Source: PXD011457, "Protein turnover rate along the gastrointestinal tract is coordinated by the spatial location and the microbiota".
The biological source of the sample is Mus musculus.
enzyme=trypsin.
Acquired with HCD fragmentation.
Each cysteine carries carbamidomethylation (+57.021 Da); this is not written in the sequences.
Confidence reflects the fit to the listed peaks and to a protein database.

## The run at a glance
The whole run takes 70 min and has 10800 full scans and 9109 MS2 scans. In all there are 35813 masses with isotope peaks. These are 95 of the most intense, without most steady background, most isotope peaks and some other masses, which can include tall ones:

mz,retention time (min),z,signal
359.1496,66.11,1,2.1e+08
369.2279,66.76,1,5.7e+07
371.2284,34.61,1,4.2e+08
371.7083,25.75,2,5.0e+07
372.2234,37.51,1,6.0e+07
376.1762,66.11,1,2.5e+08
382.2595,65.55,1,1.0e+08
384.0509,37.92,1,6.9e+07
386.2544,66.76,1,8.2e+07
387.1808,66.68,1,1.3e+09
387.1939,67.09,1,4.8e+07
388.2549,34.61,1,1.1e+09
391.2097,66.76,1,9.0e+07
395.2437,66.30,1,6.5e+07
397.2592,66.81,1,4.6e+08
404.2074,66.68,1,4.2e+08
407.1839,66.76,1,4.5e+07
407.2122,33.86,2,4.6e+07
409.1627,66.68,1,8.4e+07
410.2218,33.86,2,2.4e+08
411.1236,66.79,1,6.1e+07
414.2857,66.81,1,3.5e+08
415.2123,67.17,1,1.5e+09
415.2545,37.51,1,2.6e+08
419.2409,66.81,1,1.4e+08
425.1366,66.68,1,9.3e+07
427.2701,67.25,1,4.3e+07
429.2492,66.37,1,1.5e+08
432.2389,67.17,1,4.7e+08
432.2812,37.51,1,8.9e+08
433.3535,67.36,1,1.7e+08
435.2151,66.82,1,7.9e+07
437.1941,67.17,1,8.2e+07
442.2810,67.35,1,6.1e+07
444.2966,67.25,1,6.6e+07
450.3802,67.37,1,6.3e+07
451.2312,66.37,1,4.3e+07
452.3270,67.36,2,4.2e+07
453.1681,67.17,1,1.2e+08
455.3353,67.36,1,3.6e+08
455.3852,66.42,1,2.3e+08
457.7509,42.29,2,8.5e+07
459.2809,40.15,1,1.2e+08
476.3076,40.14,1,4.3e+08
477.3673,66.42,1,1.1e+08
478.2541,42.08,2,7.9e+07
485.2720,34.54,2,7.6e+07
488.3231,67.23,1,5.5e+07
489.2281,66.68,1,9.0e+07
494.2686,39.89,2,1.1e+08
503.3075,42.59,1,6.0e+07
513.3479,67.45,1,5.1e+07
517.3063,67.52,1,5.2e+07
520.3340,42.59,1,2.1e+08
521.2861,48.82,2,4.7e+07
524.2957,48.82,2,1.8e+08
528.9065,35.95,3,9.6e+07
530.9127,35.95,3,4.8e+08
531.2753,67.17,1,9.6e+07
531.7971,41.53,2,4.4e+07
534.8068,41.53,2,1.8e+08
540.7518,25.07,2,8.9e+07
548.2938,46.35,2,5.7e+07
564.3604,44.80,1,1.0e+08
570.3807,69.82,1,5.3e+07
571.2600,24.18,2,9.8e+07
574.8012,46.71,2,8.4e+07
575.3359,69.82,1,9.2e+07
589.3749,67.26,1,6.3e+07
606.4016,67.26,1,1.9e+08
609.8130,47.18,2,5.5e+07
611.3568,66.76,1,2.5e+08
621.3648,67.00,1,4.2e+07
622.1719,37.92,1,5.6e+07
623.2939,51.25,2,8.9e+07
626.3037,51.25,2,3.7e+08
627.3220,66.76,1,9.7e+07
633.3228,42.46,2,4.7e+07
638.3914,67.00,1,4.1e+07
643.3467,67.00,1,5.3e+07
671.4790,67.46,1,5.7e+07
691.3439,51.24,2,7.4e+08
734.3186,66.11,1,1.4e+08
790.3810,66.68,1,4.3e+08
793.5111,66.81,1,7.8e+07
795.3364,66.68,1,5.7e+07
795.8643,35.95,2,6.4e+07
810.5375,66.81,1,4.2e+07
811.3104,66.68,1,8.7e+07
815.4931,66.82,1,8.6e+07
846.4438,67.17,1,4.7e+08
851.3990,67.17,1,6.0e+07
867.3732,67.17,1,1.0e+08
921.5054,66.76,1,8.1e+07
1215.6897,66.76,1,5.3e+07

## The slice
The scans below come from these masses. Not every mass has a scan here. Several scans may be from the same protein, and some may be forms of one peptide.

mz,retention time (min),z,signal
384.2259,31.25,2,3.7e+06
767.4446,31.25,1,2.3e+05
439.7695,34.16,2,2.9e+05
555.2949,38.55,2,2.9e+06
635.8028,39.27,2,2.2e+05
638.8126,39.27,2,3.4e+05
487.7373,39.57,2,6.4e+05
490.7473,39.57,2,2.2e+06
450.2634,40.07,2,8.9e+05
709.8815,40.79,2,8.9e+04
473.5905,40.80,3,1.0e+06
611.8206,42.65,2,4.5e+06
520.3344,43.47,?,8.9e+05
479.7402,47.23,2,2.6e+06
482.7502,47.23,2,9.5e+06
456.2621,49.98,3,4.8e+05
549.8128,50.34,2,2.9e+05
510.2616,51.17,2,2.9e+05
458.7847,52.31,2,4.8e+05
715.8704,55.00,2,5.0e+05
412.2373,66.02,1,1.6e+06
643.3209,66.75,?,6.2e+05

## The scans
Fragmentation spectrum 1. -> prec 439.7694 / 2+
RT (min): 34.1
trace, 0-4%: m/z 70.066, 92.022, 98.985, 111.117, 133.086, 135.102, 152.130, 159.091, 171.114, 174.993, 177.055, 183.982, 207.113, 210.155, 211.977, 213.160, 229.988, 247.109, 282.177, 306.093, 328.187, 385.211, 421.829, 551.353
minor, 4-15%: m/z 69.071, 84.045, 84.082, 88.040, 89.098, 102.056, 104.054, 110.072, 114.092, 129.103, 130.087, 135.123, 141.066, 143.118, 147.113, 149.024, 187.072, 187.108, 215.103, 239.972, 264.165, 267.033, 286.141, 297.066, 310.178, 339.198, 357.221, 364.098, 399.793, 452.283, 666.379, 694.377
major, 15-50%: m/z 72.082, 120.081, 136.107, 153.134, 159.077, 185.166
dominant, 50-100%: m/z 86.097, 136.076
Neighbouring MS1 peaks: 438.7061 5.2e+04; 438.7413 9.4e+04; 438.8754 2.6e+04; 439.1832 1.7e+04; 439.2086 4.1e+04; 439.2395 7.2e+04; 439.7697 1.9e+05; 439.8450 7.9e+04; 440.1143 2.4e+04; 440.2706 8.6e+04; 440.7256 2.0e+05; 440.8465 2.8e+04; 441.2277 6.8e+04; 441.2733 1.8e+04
Putative peptide: IVDVIGEK(+6)
How sure: 99%
Also possible: none
What each peak is:
imm(V)	72.082
imm(E-H2O)	84.045
imm(L/I)	86.097
imm(D)	88.040
imm(E)	102.056
y1-H2O	135.123
y1-NH3	136.107
int. IG-CO	143.118
y1	153.134
int. GE-CO	159.077
int. IG	171.114
a2	185.166
int. GE	187.072
int. VD-CO	187.108
b2	213.160
int. VD	215.103
y2-H2O	264.165
y2	282.177
b3-H2O	310.178
b3	328.187
y3	339.198
int. DVIG	385.211
y4	452.283
y5	551.353
y6	666.379

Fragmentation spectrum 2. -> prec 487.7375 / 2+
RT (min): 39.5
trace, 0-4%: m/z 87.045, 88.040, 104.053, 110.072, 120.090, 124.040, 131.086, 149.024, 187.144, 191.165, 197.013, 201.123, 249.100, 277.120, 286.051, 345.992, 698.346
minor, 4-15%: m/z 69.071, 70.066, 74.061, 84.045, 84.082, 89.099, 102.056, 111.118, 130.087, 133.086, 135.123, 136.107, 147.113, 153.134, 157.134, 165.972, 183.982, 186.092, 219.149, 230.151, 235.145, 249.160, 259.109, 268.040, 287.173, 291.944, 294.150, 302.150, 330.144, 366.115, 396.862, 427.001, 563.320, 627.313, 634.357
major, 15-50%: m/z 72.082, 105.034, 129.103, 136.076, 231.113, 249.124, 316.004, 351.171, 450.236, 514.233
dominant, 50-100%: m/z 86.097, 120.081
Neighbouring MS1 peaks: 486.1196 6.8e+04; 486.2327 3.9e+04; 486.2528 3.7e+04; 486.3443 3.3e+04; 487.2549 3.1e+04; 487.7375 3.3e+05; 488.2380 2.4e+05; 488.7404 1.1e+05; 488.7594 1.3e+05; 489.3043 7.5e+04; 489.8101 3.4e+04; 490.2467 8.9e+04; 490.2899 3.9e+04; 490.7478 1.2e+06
Putative peptide: EFALYGM(ox)K
How sure: 99%
Also possible: none
What each peak is:
imm(E-H2O)	84.045
imm(K-NH3)	84.082
imm(L/I)	86.097
a1	102.056
imm(M)	104.053
imm(F)	120.081
y1-H2O	129.103
y1-NH3	130.087
imm(Y)	136.076
y1	147.113
y2-CH4SO	230.151
a2	249.124
b2-H2O	259.109
b2	277.120
y3-CH4SO	287.173
y2	294.150
b3-H2O	330.144
y3	351.171
y4-CH4SO	450.236
y4	514.233
y5-CH4SO	563.320
y5	627.313
y6-CH4SO	634.357
y6	698.346

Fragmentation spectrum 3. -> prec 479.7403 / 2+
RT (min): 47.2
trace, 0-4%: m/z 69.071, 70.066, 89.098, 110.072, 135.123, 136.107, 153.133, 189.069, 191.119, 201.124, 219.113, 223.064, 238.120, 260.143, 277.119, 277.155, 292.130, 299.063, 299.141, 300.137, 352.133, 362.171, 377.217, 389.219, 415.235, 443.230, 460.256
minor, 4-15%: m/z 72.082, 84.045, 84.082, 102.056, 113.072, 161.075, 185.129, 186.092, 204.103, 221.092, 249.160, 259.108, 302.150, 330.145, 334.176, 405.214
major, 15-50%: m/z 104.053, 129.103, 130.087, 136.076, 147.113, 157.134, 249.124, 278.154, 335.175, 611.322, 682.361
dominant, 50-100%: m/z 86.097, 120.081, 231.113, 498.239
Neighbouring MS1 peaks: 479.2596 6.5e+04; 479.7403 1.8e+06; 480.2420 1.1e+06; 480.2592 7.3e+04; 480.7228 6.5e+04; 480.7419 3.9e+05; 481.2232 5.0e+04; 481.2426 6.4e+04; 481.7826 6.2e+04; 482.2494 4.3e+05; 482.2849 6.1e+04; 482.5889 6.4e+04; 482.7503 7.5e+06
Relative to scan 2, the neutral mass is about 15.99 Da lighter. Recurring here: scan 2's b2 and y1. Moved by the same mass: that scan's y2 to 278.154, y3 to 335.175, y4 to 498.239, y5 to 611.322, y6 to 682.361.
Putative peptide: EFALYGMK
How sure: 99%
Also possible: none
What each peak is:
imm(E-H2O)	84.045
imm(K-NH3)	84.082
imm(L/I)	86.097
a1	102.056
imm(M)	104.053
imm(F)	120.081
y1-H2O	129.103
y1-NH3	130.087
imm(Y)	136.076
y1	147.113
int. AL-CO	157.134
int. GM-CO	161.075
int. AL	185.129
int. GM	189.069
int. FA-CO	191.119
int. FA	219.113
int. YG	221.092
a2	249.124
int. LY-CO	249.160
b2-H2O	259.108
y2-H2O	260.143
b2	277.119
int. LY	277.155
y2	278.154
b3-H2O	330.145
int. LYG	334.176
y3	335.175
int. YGM	352.133
int. ALYG	405.214
b4-H2O	443.230
y4	498.239
y5	611.322
y6	682.361

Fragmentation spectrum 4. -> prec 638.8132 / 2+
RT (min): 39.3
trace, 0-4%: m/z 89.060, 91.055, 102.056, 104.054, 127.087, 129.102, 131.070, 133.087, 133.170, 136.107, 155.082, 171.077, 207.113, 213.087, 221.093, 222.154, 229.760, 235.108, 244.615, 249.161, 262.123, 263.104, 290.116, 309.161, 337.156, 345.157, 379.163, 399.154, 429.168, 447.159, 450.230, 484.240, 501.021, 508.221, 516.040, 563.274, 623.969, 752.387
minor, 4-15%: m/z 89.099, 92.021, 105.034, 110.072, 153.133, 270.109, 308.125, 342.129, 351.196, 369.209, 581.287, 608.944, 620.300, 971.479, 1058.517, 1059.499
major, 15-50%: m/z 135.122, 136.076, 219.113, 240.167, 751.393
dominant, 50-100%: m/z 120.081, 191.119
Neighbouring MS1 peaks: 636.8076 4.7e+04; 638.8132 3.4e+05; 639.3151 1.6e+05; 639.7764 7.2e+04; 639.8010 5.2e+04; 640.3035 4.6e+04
Putative peptide: AFSGYLGPDESK(+6)
How sure: 99%
Also possible: none
What each peak is:
imm(E)	102.056
imm(F)	120.081
int. GP-CO	127.087
y1-H2O	135.122
imm(Y)	136.076
y1-NH3	136.107
y1	153.133
int. GP	155.082
a2	191.119
int. FS-CO	207.113
int. PD	213.087
b2	219.113
int. GY	221.093
y2-H2O	222.154
int. FS	235.108
y2	240.167
int. GPD	270.109
int. SGY-H2O	290.116
int. SGY	308.125
int. PDE	342.129
b4-H2O	345.157
y3-H2O	351.196
y3	369.209
int. GPDE	399.154
y4	484.240
b5-H2O	508.221
y5-H2O	563.274
y5	581.287
y6-H2O	620.300
y7	751.393
y9	971.479
y10	1058.517

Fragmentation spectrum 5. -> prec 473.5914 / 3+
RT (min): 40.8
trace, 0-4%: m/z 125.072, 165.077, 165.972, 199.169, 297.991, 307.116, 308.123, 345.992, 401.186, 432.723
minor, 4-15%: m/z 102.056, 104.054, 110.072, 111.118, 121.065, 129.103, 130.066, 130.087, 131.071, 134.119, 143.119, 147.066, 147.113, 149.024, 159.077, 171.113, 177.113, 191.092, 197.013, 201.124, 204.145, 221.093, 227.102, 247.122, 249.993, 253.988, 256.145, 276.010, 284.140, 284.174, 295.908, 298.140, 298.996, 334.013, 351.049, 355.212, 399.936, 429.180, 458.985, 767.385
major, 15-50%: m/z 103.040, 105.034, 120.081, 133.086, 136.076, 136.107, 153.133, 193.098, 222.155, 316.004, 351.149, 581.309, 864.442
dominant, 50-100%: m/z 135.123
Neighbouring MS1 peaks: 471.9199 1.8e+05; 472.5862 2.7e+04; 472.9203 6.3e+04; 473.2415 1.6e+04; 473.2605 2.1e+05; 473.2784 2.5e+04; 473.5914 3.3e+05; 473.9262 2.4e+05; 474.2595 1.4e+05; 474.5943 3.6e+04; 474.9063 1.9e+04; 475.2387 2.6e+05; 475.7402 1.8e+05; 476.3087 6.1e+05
Putative peptide: LGYSK(+6)PWPEAMK(+6)
How sure: 99%
Also possible: none
What each peak is:
imm(E)	102.056
imm(M)	104.054
y1-H2O	135.123
imm(Y)	136.076
y1-NH3	136.107
a2	143.119
y1	153.133
b2	171.113
y2	284.174
int. PEA	298.140
int. GYS	308.123
y3	355.212
int. PEAM	429.180
y7(2+)	432.723
y5	581.309
y6	767.385
y7	864.442

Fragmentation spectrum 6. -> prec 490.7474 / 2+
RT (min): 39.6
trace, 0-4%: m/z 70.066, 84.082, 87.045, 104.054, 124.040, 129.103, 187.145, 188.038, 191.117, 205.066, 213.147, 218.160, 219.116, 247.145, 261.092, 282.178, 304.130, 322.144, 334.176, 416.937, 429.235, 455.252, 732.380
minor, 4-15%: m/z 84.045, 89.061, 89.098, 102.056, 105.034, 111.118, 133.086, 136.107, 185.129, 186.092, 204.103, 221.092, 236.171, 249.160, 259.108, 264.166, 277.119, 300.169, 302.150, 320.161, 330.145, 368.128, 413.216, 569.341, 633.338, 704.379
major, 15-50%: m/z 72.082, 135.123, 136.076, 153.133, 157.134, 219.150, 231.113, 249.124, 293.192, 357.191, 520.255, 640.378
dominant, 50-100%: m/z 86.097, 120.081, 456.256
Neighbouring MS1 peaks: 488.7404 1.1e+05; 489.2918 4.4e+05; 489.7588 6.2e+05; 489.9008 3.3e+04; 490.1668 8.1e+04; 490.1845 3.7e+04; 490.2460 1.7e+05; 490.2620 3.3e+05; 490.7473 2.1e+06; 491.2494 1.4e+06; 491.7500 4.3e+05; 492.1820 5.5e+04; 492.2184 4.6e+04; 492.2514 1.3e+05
Relative to scan 2, the neutral mass is about 6.02 Da heavier. Recurring here: that scan's b2. Shifted by that mass: that scan's y1 to 153.133, y2 to 300.169, y3 to 357.191, y4 to 520.255, y5 to 633.338.
Putative peptide: EFALYGM(ox)K(+6)
How sure: 99%
Also possible: none
What each peak is:
imm(E-H2O)	84.045
imm(L/I)	86.097
a1	102.056
imm(M)	104.054
imm(F)	120.081
y1-H2O	135.123
imm(Y)	136.076
y1-NH3	136.107
y1	153.133
int. AL-CO	157.134
int. AL	185.129
int. GM(ox)	205.066
int. YG	221.092
y2-CH4SO	236.171
a2	249.124
b2-H2O	259.108
b2	277.119
y3-CH4SO	293.192
y2	300.169
a3	320.161
b3-H2O	330.145
int. LYG	334.176
y3	357.191
int. YGM(ox)	368.128
y4-CH4SO	456.256
y4	520.255
y5-CH4SO	569.341
y5	633.338
y6-CH4SO	640.378
y6	704.379

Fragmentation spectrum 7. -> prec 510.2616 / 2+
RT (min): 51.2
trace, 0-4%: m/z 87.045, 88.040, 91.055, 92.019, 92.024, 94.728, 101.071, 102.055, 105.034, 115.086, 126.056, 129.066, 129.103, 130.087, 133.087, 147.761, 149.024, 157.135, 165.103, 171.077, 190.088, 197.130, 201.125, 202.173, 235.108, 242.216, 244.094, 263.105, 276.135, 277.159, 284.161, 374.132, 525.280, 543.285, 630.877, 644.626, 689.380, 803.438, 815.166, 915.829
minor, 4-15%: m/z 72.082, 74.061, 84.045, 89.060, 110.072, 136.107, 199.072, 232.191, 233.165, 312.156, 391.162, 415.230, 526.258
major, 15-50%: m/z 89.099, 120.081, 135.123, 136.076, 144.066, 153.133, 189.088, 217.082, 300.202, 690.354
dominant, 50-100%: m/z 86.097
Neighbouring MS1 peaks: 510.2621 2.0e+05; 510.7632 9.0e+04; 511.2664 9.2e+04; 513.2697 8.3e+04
Putative peptide: DTLFQDFK(+6)
How sure: 99%
Also possible: none
What each peak is:
imm(T)	74.061
imm(Q-NH3)	84.045
imm(L/I)	86.097
a1	88.040
imm(Q)	101.071
imm(F)	120.081
y1-H2O	135.123
y1-NH3	136.107
y1	153.133
a2	189.088
b2-H2O	199.072
b2	217.082
int. DF-CO	235.108
int. QD	244.094
int. DF	263.105
int. FQ	276.135
y2	300.202
b3-H2O	312.156
int. FQD	391.162
y3	415.230
y4-H2O	525.280
y4-NH3	526.258
y4	543.285
y5	690.354
y6	803.438

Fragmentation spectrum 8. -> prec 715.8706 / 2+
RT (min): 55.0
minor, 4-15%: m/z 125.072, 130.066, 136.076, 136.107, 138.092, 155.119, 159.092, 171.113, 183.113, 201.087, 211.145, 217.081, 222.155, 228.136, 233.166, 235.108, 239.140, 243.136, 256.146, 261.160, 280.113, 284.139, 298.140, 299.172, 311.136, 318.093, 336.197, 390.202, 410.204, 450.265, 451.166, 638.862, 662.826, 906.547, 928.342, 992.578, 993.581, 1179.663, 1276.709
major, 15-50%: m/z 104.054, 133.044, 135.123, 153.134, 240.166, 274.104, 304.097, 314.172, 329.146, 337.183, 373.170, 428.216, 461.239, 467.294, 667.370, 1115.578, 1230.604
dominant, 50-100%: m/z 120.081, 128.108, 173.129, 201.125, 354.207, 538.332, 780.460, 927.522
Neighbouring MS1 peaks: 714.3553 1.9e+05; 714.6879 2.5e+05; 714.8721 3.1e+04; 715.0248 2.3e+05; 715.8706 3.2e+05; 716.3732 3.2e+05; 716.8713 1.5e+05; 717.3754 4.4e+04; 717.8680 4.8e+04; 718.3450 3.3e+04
Putative peptide: VTDGMFLEALNSK(+6)
How sure: 99%
Also possible: none
What each peak is:
imm(M)	104.054
imm(F)	120.081
y1-H2O	135.123
y1-NH3	136.107
y1	153.134
a2	173.129
b2-H2O	183.113
int. EA	201.087
b2	201.125
int. TD	217.081
y2-H2O	222.155
int. LN	228.136
int. FL-CO	233.166
y2	240.166
int. LE	243.136
int. FL	261.160
int. TDG	274.104
b3-H2O	298.140
int. ALN	299.172
int. DGM	304.097
int. LEA	314.172
y3-H2O	336.197
y3-NH3	337.183
y3	354.207
b4	373.170
int. FLE	390.202
int. EALN	428.216
y4-NH3	450.265
int. DGMF	451.166
int. FLEA	461.239
y4	467.294
y5	538.332
y6	667.370
y7	780.460
y8	927.522
y10	1115.578
y11	1230.604

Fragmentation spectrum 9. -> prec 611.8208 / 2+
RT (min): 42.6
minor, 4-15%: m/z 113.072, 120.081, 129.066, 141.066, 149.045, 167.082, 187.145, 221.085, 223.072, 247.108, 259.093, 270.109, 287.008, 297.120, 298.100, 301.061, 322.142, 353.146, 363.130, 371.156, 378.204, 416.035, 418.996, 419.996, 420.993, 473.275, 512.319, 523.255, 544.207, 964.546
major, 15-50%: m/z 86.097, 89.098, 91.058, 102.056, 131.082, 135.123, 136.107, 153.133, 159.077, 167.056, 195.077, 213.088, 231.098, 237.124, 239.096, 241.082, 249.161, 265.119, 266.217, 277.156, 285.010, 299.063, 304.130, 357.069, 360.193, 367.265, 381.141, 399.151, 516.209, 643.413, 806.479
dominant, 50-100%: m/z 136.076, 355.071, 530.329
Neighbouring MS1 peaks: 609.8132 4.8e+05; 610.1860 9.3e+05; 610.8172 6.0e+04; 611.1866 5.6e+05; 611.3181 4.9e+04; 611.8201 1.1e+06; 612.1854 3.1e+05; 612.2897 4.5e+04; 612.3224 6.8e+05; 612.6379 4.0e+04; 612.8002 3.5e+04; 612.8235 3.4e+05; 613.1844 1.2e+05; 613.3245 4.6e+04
Putative peptide: unassigned

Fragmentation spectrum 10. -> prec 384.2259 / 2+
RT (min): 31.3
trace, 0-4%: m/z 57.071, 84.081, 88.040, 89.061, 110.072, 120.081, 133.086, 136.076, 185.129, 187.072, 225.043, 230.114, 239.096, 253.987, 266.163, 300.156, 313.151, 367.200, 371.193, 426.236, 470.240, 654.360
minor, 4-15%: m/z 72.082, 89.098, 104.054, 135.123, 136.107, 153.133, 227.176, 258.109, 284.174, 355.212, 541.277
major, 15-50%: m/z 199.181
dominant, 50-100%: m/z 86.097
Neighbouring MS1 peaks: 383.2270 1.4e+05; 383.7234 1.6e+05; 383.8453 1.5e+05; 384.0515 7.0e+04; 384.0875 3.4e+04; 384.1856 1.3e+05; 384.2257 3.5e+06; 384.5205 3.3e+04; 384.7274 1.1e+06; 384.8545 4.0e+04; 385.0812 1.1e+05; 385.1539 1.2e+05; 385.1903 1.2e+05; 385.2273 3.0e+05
Putative peptide: LLADAMK(+6)
How sure: 99%
Also possible: none
What each peak is:
imm(L/I)	86.097
imm(D)	88.040
imm(M)	104.054
y1-H2O	135.123
y1-NH3	136.107
y1	153.133
int. LA	185.129
int. AD	187.072
a2	199.181
b2	227.176
int. ADA	258.109
y2-H2O	266.163
y2	284.174
int. LAD	300.156
y3	355.212
int. LADA	371.193
y4	470.240
y5	541.277
y6	654.360

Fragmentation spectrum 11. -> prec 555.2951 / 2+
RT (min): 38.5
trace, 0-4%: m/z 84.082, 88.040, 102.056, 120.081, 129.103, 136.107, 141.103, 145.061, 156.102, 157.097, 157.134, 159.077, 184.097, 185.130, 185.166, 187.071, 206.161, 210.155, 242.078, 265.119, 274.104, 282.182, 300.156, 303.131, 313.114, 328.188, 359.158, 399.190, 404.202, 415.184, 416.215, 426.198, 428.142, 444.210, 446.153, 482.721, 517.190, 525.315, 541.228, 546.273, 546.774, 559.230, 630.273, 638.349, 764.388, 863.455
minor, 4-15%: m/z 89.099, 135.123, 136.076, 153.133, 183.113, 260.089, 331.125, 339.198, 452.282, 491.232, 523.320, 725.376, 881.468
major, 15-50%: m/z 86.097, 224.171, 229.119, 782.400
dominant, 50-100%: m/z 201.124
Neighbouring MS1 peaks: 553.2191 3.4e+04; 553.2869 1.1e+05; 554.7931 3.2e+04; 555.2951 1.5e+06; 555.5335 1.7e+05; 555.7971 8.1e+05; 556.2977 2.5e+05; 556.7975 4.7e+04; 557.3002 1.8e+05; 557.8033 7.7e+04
Putative peptide: DLVGSDALDAK(+6)
How sure: 99%
Also possible: none
What each peak is:
imm(L/I)	86.097
a1	88.040
int. VG-CO	129.103
y1-H2O	135.123
y1-NH3	136.107
int. GS	145.061
y1	153.133
int. VG	157.097
int. AL-CO	157.134
int. DA-CO	159.077
int. AL	185.130
int. DA	187.071
a2	201.124
y2-H2O	206.161
y2	224.171
b2	229.119
int. GSD-H2O	242.078
int. GSD	260.089
int. SDA	274.104
int. DAL	300.156
b3	328.188
int. GSDA	331.125
y3	339.198
int. VGSD	359.158
int. DALD	415.184
y4	452.282
y5	523.320
y6	638.349
y7	725.376
y8-H2O	764.388
y8	782.400
y9-H2O	863.455
y9	881.468

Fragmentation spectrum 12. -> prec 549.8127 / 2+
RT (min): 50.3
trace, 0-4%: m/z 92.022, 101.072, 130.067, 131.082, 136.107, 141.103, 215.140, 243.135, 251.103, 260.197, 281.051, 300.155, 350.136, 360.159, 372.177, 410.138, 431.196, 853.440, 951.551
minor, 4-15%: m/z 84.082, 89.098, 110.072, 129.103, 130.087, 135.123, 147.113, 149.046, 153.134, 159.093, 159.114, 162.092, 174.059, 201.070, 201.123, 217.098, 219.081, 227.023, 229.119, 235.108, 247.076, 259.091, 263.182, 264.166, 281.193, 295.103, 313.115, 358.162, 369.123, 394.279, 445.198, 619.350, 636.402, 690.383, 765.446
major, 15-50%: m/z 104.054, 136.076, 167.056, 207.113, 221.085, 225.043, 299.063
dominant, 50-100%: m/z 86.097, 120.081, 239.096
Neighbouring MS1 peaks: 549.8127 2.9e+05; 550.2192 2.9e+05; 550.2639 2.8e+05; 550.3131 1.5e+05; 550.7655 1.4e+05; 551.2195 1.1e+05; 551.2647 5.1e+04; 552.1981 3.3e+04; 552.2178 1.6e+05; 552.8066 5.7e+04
Putative peptide: FSVEEIIQK(+6)
How sure: 95%
Also possible: none
What each peak is:
imm(L/I)	86.097
imm(Q)	101.072
imm(F)	120.081
y1-H2O	135.123
y1-NH3	136.107
y1	153.134
a2	207.113
b2-H2O	217.098
b2	235.108
y2-H2O	263.182
y2-NH3	264.166
y2	281.193
int. VEE	358.162
int. EEI	372.177
y3	394.279
int. SVEE	445.198
y5	636.402
y6	765.446
y8	951.551

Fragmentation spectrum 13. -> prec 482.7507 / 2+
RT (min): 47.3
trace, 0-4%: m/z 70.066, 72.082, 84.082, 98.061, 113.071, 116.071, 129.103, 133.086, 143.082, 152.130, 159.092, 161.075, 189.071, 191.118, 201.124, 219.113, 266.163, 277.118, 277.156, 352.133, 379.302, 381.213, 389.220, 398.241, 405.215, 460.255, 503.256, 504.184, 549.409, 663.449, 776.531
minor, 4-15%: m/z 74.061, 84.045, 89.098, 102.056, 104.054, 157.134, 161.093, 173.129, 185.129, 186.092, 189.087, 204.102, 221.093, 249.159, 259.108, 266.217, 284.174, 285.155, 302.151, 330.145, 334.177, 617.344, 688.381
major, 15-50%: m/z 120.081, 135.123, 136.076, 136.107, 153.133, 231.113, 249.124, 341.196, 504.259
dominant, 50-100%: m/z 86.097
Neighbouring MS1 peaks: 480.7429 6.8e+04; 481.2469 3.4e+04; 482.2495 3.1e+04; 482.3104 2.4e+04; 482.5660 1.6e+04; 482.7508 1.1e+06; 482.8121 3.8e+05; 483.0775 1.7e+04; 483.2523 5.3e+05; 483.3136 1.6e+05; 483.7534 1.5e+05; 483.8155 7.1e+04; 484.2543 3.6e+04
Relative to scan 3, the neutral mass is about 6.02 Da heavier. Shared peaks include that scan's b2. Shifted by that mass: that scan's y1 to 153.133, y2 to 284.174, y3 to 341.196, y4 to 504.259, y5 to 617.344.
Putative peptide: EFALYGMK(+6)
How sure: 99%
Also possible: none
What each peak is:
imm(E-H2O)	84.045
imm(L/I)	86.097
a1	102.056
imm(M)	104.054
imm(F)	120.081
y1-H2O	135.123
imm(Y)	136.076
y1-NH3	136.107
y1	153.133
int. AL-CO	157.134
int. GM-CO	161.075
int. AL	185.129
int. GM	189.071
int. FA-CO	191.118
int. FA	219.113
int. YG	221.093
a2	249.124
int. LY-CO	249.159
b2-H2O	259.108
y2-H2O	266.163
b2	277.118
int. LY	277.156
y2	284.174
b3-H2O	330.145
int. LYG	334.177
y3	341.196
int. YGM	352.133
int. ALYG	405.215
y4	504.259
y5	617.344
y6	688.381

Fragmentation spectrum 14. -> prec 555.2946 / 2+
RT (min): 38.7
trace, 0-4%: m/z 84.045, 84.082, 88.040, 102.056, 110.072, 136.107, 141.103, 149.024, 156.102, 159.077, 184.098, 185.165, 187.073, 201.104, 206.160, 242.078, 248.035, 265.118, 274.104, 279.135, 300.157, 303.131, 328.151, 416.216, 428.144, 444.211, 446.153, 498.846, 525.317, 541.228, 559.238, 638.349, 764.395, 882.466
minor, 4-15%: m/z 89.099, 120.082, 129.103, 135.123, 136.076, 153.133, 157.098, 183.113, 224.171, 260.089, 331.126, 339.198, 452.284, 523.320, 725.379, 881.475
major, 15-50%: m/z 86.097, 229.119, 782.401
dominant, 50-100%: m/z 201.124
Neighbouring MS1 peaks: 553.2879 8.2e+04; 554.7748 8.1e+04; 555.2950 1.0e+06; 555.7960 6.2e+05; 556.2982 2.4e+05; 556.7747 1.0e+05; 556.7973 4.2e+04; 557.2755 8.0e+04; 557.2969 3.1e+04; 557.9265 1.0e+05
Same precursor as scan 11 and at about the same time. Shared peaks include scan 11's y2, y3, y4, y5, y6, y7, y8 and y9.
Putative peptide: DLVGSDALDAK(+6)
How sure: 99%
Also possible: none
What each peak is:
imm(L/I)	86.097
a1	88.040
int. VG-CO	129.103
y1-H2O	135.123
y1-NH3	136.107
y1	153.133
int. VG	157.098
int. DA-CO	159.077
int. DA	187.073
a2	201.124
y2-H2O	206.160
y2	224.171
b2	229.119
int. GSD-H2O	242.078
int. GSD	260.089
int. SDA	274.104
int. DAL	300.157
int. GSDA	331.126
y3	339.198
y4	452.284
y5	523.320
y6	638.349
y7	725.379
y8-H2O	764.395
y8	782.401
y9	881.475

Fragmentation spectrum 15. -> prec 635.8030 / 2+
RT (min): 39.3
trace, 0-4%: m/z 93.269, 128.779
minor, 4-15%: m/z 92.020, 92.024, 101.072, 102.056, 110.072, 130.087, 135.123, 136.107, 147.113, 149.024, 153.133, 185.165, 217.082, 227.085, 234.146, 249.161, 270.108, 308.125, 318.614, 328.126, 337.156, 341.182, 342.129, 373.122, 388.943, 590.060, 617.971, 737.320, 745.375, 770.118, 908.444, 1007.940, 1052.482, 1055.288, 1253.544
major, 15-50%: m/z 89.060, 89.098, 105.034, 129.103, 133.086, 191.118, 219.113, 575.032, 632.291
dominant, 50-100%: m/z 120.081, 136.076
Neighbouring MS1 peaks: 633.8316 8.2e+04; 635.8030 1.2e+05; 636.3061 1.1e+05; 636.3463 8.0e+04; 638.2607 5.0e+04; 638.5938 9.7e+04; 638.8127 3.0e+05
Against scan 4, this peptide measures about 6.02 Da lighter. Shared peaks include that scan's b2. Shifted by that mass: that scan's y1 to 147.113, y2 to 234.146, y7 to 745.375, y10 to 1052.482.
Putative peptide: AFSGYLGPDESK
How sure: 99%
Also possible: none
What each peak is:
imm(E)	102.056
imm(F)	120.081
y1-H2O	129.103
y1-NH3	130.087
imm(Y)	136.076
y1	147.113
a2	191.118
int. ES	217.082
b2	219.113
y2	234.146
int. GPD	270.108
int. SGY	308.125
int. PDE	342.129
y6	632.291
y7	745.375
y8	908.444
y10	1052.482

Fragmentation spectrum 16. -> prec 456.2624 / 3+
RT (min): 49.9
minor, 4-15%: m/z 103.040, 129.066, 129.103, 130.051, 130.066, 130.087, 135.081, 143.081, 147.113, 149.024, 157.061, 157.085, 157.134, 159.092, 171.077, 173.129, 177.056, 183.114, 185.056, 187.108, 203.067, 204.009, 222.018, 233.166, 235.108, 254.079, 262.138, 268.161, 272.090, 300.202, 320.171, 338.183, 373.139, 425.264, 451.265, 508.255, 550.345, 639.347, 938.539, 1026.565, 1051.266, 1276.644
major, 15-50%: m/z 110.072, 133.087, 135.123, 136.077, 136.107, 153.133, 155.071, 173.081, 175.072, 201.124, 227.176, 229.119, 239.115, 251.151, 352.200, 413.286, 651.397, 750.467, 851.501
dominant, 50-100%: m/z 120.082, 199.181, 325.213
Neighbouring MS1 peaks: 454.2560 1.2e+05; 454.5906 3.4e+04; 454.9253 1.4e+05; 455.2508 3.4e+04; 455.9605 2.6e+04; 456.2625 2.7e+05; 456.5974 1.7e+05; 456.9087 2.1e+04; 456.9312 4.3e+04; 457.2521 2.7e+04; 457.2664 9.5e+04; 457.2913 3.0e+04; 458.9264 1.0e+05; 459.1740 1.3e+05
Putative peptide: LLDSSTVTHLFK(+6)
How sure: 99%
Also possible: none
What each peak is:
imm(H)	110.072
imm(F)	120.082
y1-H2O	135.123
y1-NH3	136.107
y1	153.133
a2	199.181
b2	227.176
y2	300.202
int. VTH-H2O	320.171
int. VTH	338.183
int. THL	352.200
y3	413.286
int. VTHL	451.265
y4	550.345
y5	651.397
y6	750.467
y7	851.501
y8	938.539

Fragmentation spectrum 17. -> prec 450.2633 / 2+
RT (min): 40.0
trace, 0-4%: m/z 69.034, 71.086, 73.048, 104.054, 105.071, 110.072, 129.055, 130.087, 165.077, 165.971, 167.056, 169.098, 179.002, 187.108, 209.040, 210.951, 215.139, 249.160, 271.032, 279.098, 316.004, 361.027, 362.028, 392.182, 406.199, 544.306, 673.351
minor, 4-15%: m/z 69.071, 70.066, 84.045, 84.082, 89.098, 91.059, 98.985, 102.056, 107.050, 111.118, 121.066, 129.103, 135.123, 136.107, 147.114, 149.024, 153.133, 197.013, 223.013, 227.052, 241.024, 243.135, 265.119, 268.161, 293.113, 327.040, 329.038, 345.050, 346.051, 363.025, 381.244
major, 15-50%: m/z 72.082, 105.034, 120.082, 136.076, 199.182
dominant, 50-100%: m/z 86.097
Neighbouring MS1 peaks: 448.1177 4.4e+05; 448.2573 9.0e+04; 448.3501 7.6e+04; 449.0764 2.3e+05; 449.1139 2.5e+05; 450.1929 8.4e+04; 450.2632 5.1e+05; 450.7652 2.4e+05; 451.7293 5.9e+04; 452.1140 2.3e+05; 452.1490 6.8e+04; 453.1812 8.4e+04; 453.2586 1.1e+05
Putative peptide: ILEYLDK(+6)
How sure: 40%
Also possible: LLEYLDK(+6), 40%
Leucine and isoleucine cannot be told apart here.
What each peak is (top candidate):
imm(E-H2O)	84.045
imm(L/I)	86.097
imm(E)	102.056
y1-H2O	135.123
imm(Y)	136.076
y1-NH3	136.107
y1	153.133
a2	199.182
y2	268.161
y3	381.244
int. YLD	392.182
int. LEY	406.199
y4	544.306
y5	673.351

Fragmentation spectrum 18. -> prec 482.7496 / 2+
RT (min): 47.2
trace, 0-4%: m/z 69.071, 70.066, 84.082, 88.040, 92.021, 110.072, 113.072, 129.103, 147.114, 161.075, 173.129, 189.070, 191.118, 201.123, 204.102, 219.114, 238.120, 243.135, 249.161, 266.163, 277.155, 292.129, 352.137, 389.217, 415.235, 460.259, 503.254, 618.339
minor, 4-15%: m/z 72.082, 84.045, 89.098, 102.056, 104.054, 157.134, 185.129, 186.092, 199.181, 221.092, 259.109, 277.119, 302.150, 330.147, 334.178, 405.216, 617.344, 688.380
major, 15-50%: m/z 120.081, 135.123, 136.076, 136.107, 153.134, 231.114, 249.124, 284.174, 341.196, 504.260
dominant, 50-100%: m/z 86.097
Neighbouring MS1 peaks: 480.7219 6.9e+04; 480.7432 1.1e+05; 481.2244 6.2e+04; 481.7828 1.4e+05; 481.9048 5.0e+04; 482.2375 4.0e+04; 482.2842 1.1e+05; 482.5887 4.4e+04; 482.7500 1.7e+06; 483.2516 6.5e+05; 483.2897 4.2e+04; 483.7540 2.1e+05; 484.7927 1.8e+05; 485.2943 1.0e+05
Same precursor as scan 13 and at about the same time. Shared peaks include that scan's b2, y1, y2, y3, y4, y5 and y6.
Putative peptide: EFALYGMK(+6)
How sure: 99%
Also possible: none
What each peak is:
imm(E-H2O)	84.045
imm(L/I)	86.097
a1	102.056
imm(M)	104.054
imm(F)	120.081
y1-H2O	135.123
imm(Y)	136.076
y1-NH3	136.107
y1	153.134
int. AL-CO	157.134
int. GM-CO	161.075
int. AL	185.129
int. GM	189.070
int. FA-CO	191.118
int. FA	219.114
int. YG	221.092
a2	249.124
int. LY-CO	249.161
b2-H2O	259.109
y2-H2O	266.163
b2	277.119
int. LY	277.155
y2	284.174
b3-H2O	330.147
int. LYG	334.178
y3	341.196
int. ALYG	405.216
y4	504.260
y5	617.344
y6	688.380

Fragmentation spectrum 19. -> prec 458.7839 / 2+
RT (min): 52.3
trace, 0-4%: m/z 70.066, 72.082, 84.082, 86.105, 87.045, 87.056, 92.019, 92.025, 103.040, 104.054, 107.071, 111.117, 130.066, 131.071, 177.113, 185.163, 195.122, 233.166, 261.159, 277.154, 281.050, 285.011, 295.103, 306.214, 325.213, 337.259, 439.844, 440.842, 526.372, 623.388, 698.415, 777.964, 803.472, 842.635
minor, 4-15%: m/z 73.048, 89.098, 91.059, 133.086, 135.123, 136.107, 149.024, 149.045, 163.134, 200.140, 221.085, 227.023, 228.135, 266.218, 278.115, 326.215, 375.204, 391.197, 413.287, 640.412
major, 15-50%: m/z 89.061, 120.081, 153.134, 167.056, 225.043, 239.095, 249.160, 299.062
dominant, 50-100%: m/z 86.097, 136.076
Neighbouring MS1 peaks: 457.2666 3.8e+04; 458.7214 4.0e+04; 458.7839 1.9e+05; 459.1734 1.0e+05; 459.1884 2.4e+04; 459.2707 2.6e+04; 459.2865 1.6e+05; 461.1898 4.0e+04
Putative peptide: LYNLFLK(+6)
How sure: 90%
Also possible: none
What each peak is:
imm(L/I)	86.097
imm(N)	87.056
imm(F)	120.081
y1-H2O	135.123
imm(Y)	136.076
y1-NH3	136.107
y1	153.134
int. NL-CO	200.140
int. NL	228.135
int. LF-CO	233.166
a2	249.160
int. LF	261.159
y2	266.218
b2	277.154
int. YN	278.115
int. NLF	375.204
b3	391.197
y3	413.287
y4	526.372
y5-NH3	623.388
y5	640.412
y6	803.472

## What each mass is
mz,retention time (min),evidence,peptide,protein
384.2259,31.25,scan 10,LLADAMK(+6),Ace
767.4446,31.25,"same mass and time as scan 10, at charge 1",LLADAMK(+6),Ace
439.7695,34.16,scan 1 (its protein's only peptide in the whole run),IVDVIGEK(+6),Prkar2a (rests on one peptide)
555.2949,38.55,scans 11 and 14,DLVGSDALDAK(+6),Ace
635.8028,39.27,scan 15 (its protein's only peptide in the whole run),AFSGYLGPDESK,Esd (rests on one peptide)
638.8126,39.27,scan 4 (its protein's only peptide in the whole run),AFSGYLGPDESK(+6),Esd (rests on one peptide)
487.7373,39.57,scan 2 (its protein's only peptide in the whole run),EFALYGM(ox)K,Asah2 (rests on one peptide)
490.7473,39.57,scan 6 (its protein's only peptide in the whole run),EFALYGM(ox)K(+6),Asah2 (rests on one peptide)
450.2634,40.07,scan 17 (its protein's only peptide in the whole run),ILEYLDK(+6) (only a guess),"Msh6 (or a close relative), if the peptide is right (rests on one peptide)"
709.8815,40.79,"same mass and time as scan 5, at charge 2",LGYSK(+6)PWPEAMK(+6),Ace
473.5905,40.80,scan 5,LGYSK(+6)PWPEAMK(+6),Ace
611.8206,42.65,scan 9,not assigned,-
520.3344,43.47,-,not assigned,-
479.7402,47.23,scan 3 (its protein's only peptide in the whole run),EFALYGMK,Asah2 (rests on one peptide)
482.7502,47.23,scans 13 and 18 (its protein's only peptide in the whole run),EFALYGMK(+6),Asah2 (rests on one peptide)
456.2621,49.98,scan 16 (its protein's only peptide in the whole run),LLDSSTVTHLFK(+6),Psma6 (rests on one peptide)
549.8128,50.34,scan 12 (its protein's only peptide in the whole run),FSVEEIIQK(+6),Lxn (rests on one peptide)
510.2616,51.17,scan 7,DTLFQDFK(+6),Myo1d
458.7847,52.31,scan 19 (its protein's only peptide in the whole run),LYNLFLK(+6),Sucla2 (rests on one peptide)
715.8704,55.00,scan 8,VTDGMFLEALNSK(+6),Myo1d
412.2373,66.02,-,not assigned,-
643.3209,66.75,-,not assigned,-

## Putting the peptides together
- Scans 5, 10, 11 and 14: 3 peptides of Angiotensin-converting enzyme (Ace, P09470). These scans cover residues 592-602 and 1171-1189 of its 1312 residues.
- Scans 7 and 8: 2 peptides of Unconventional myosin-Id (Myo1d, Q5SYD0). These scans cover residues 466-478 and 525-532 of its 1006 residues.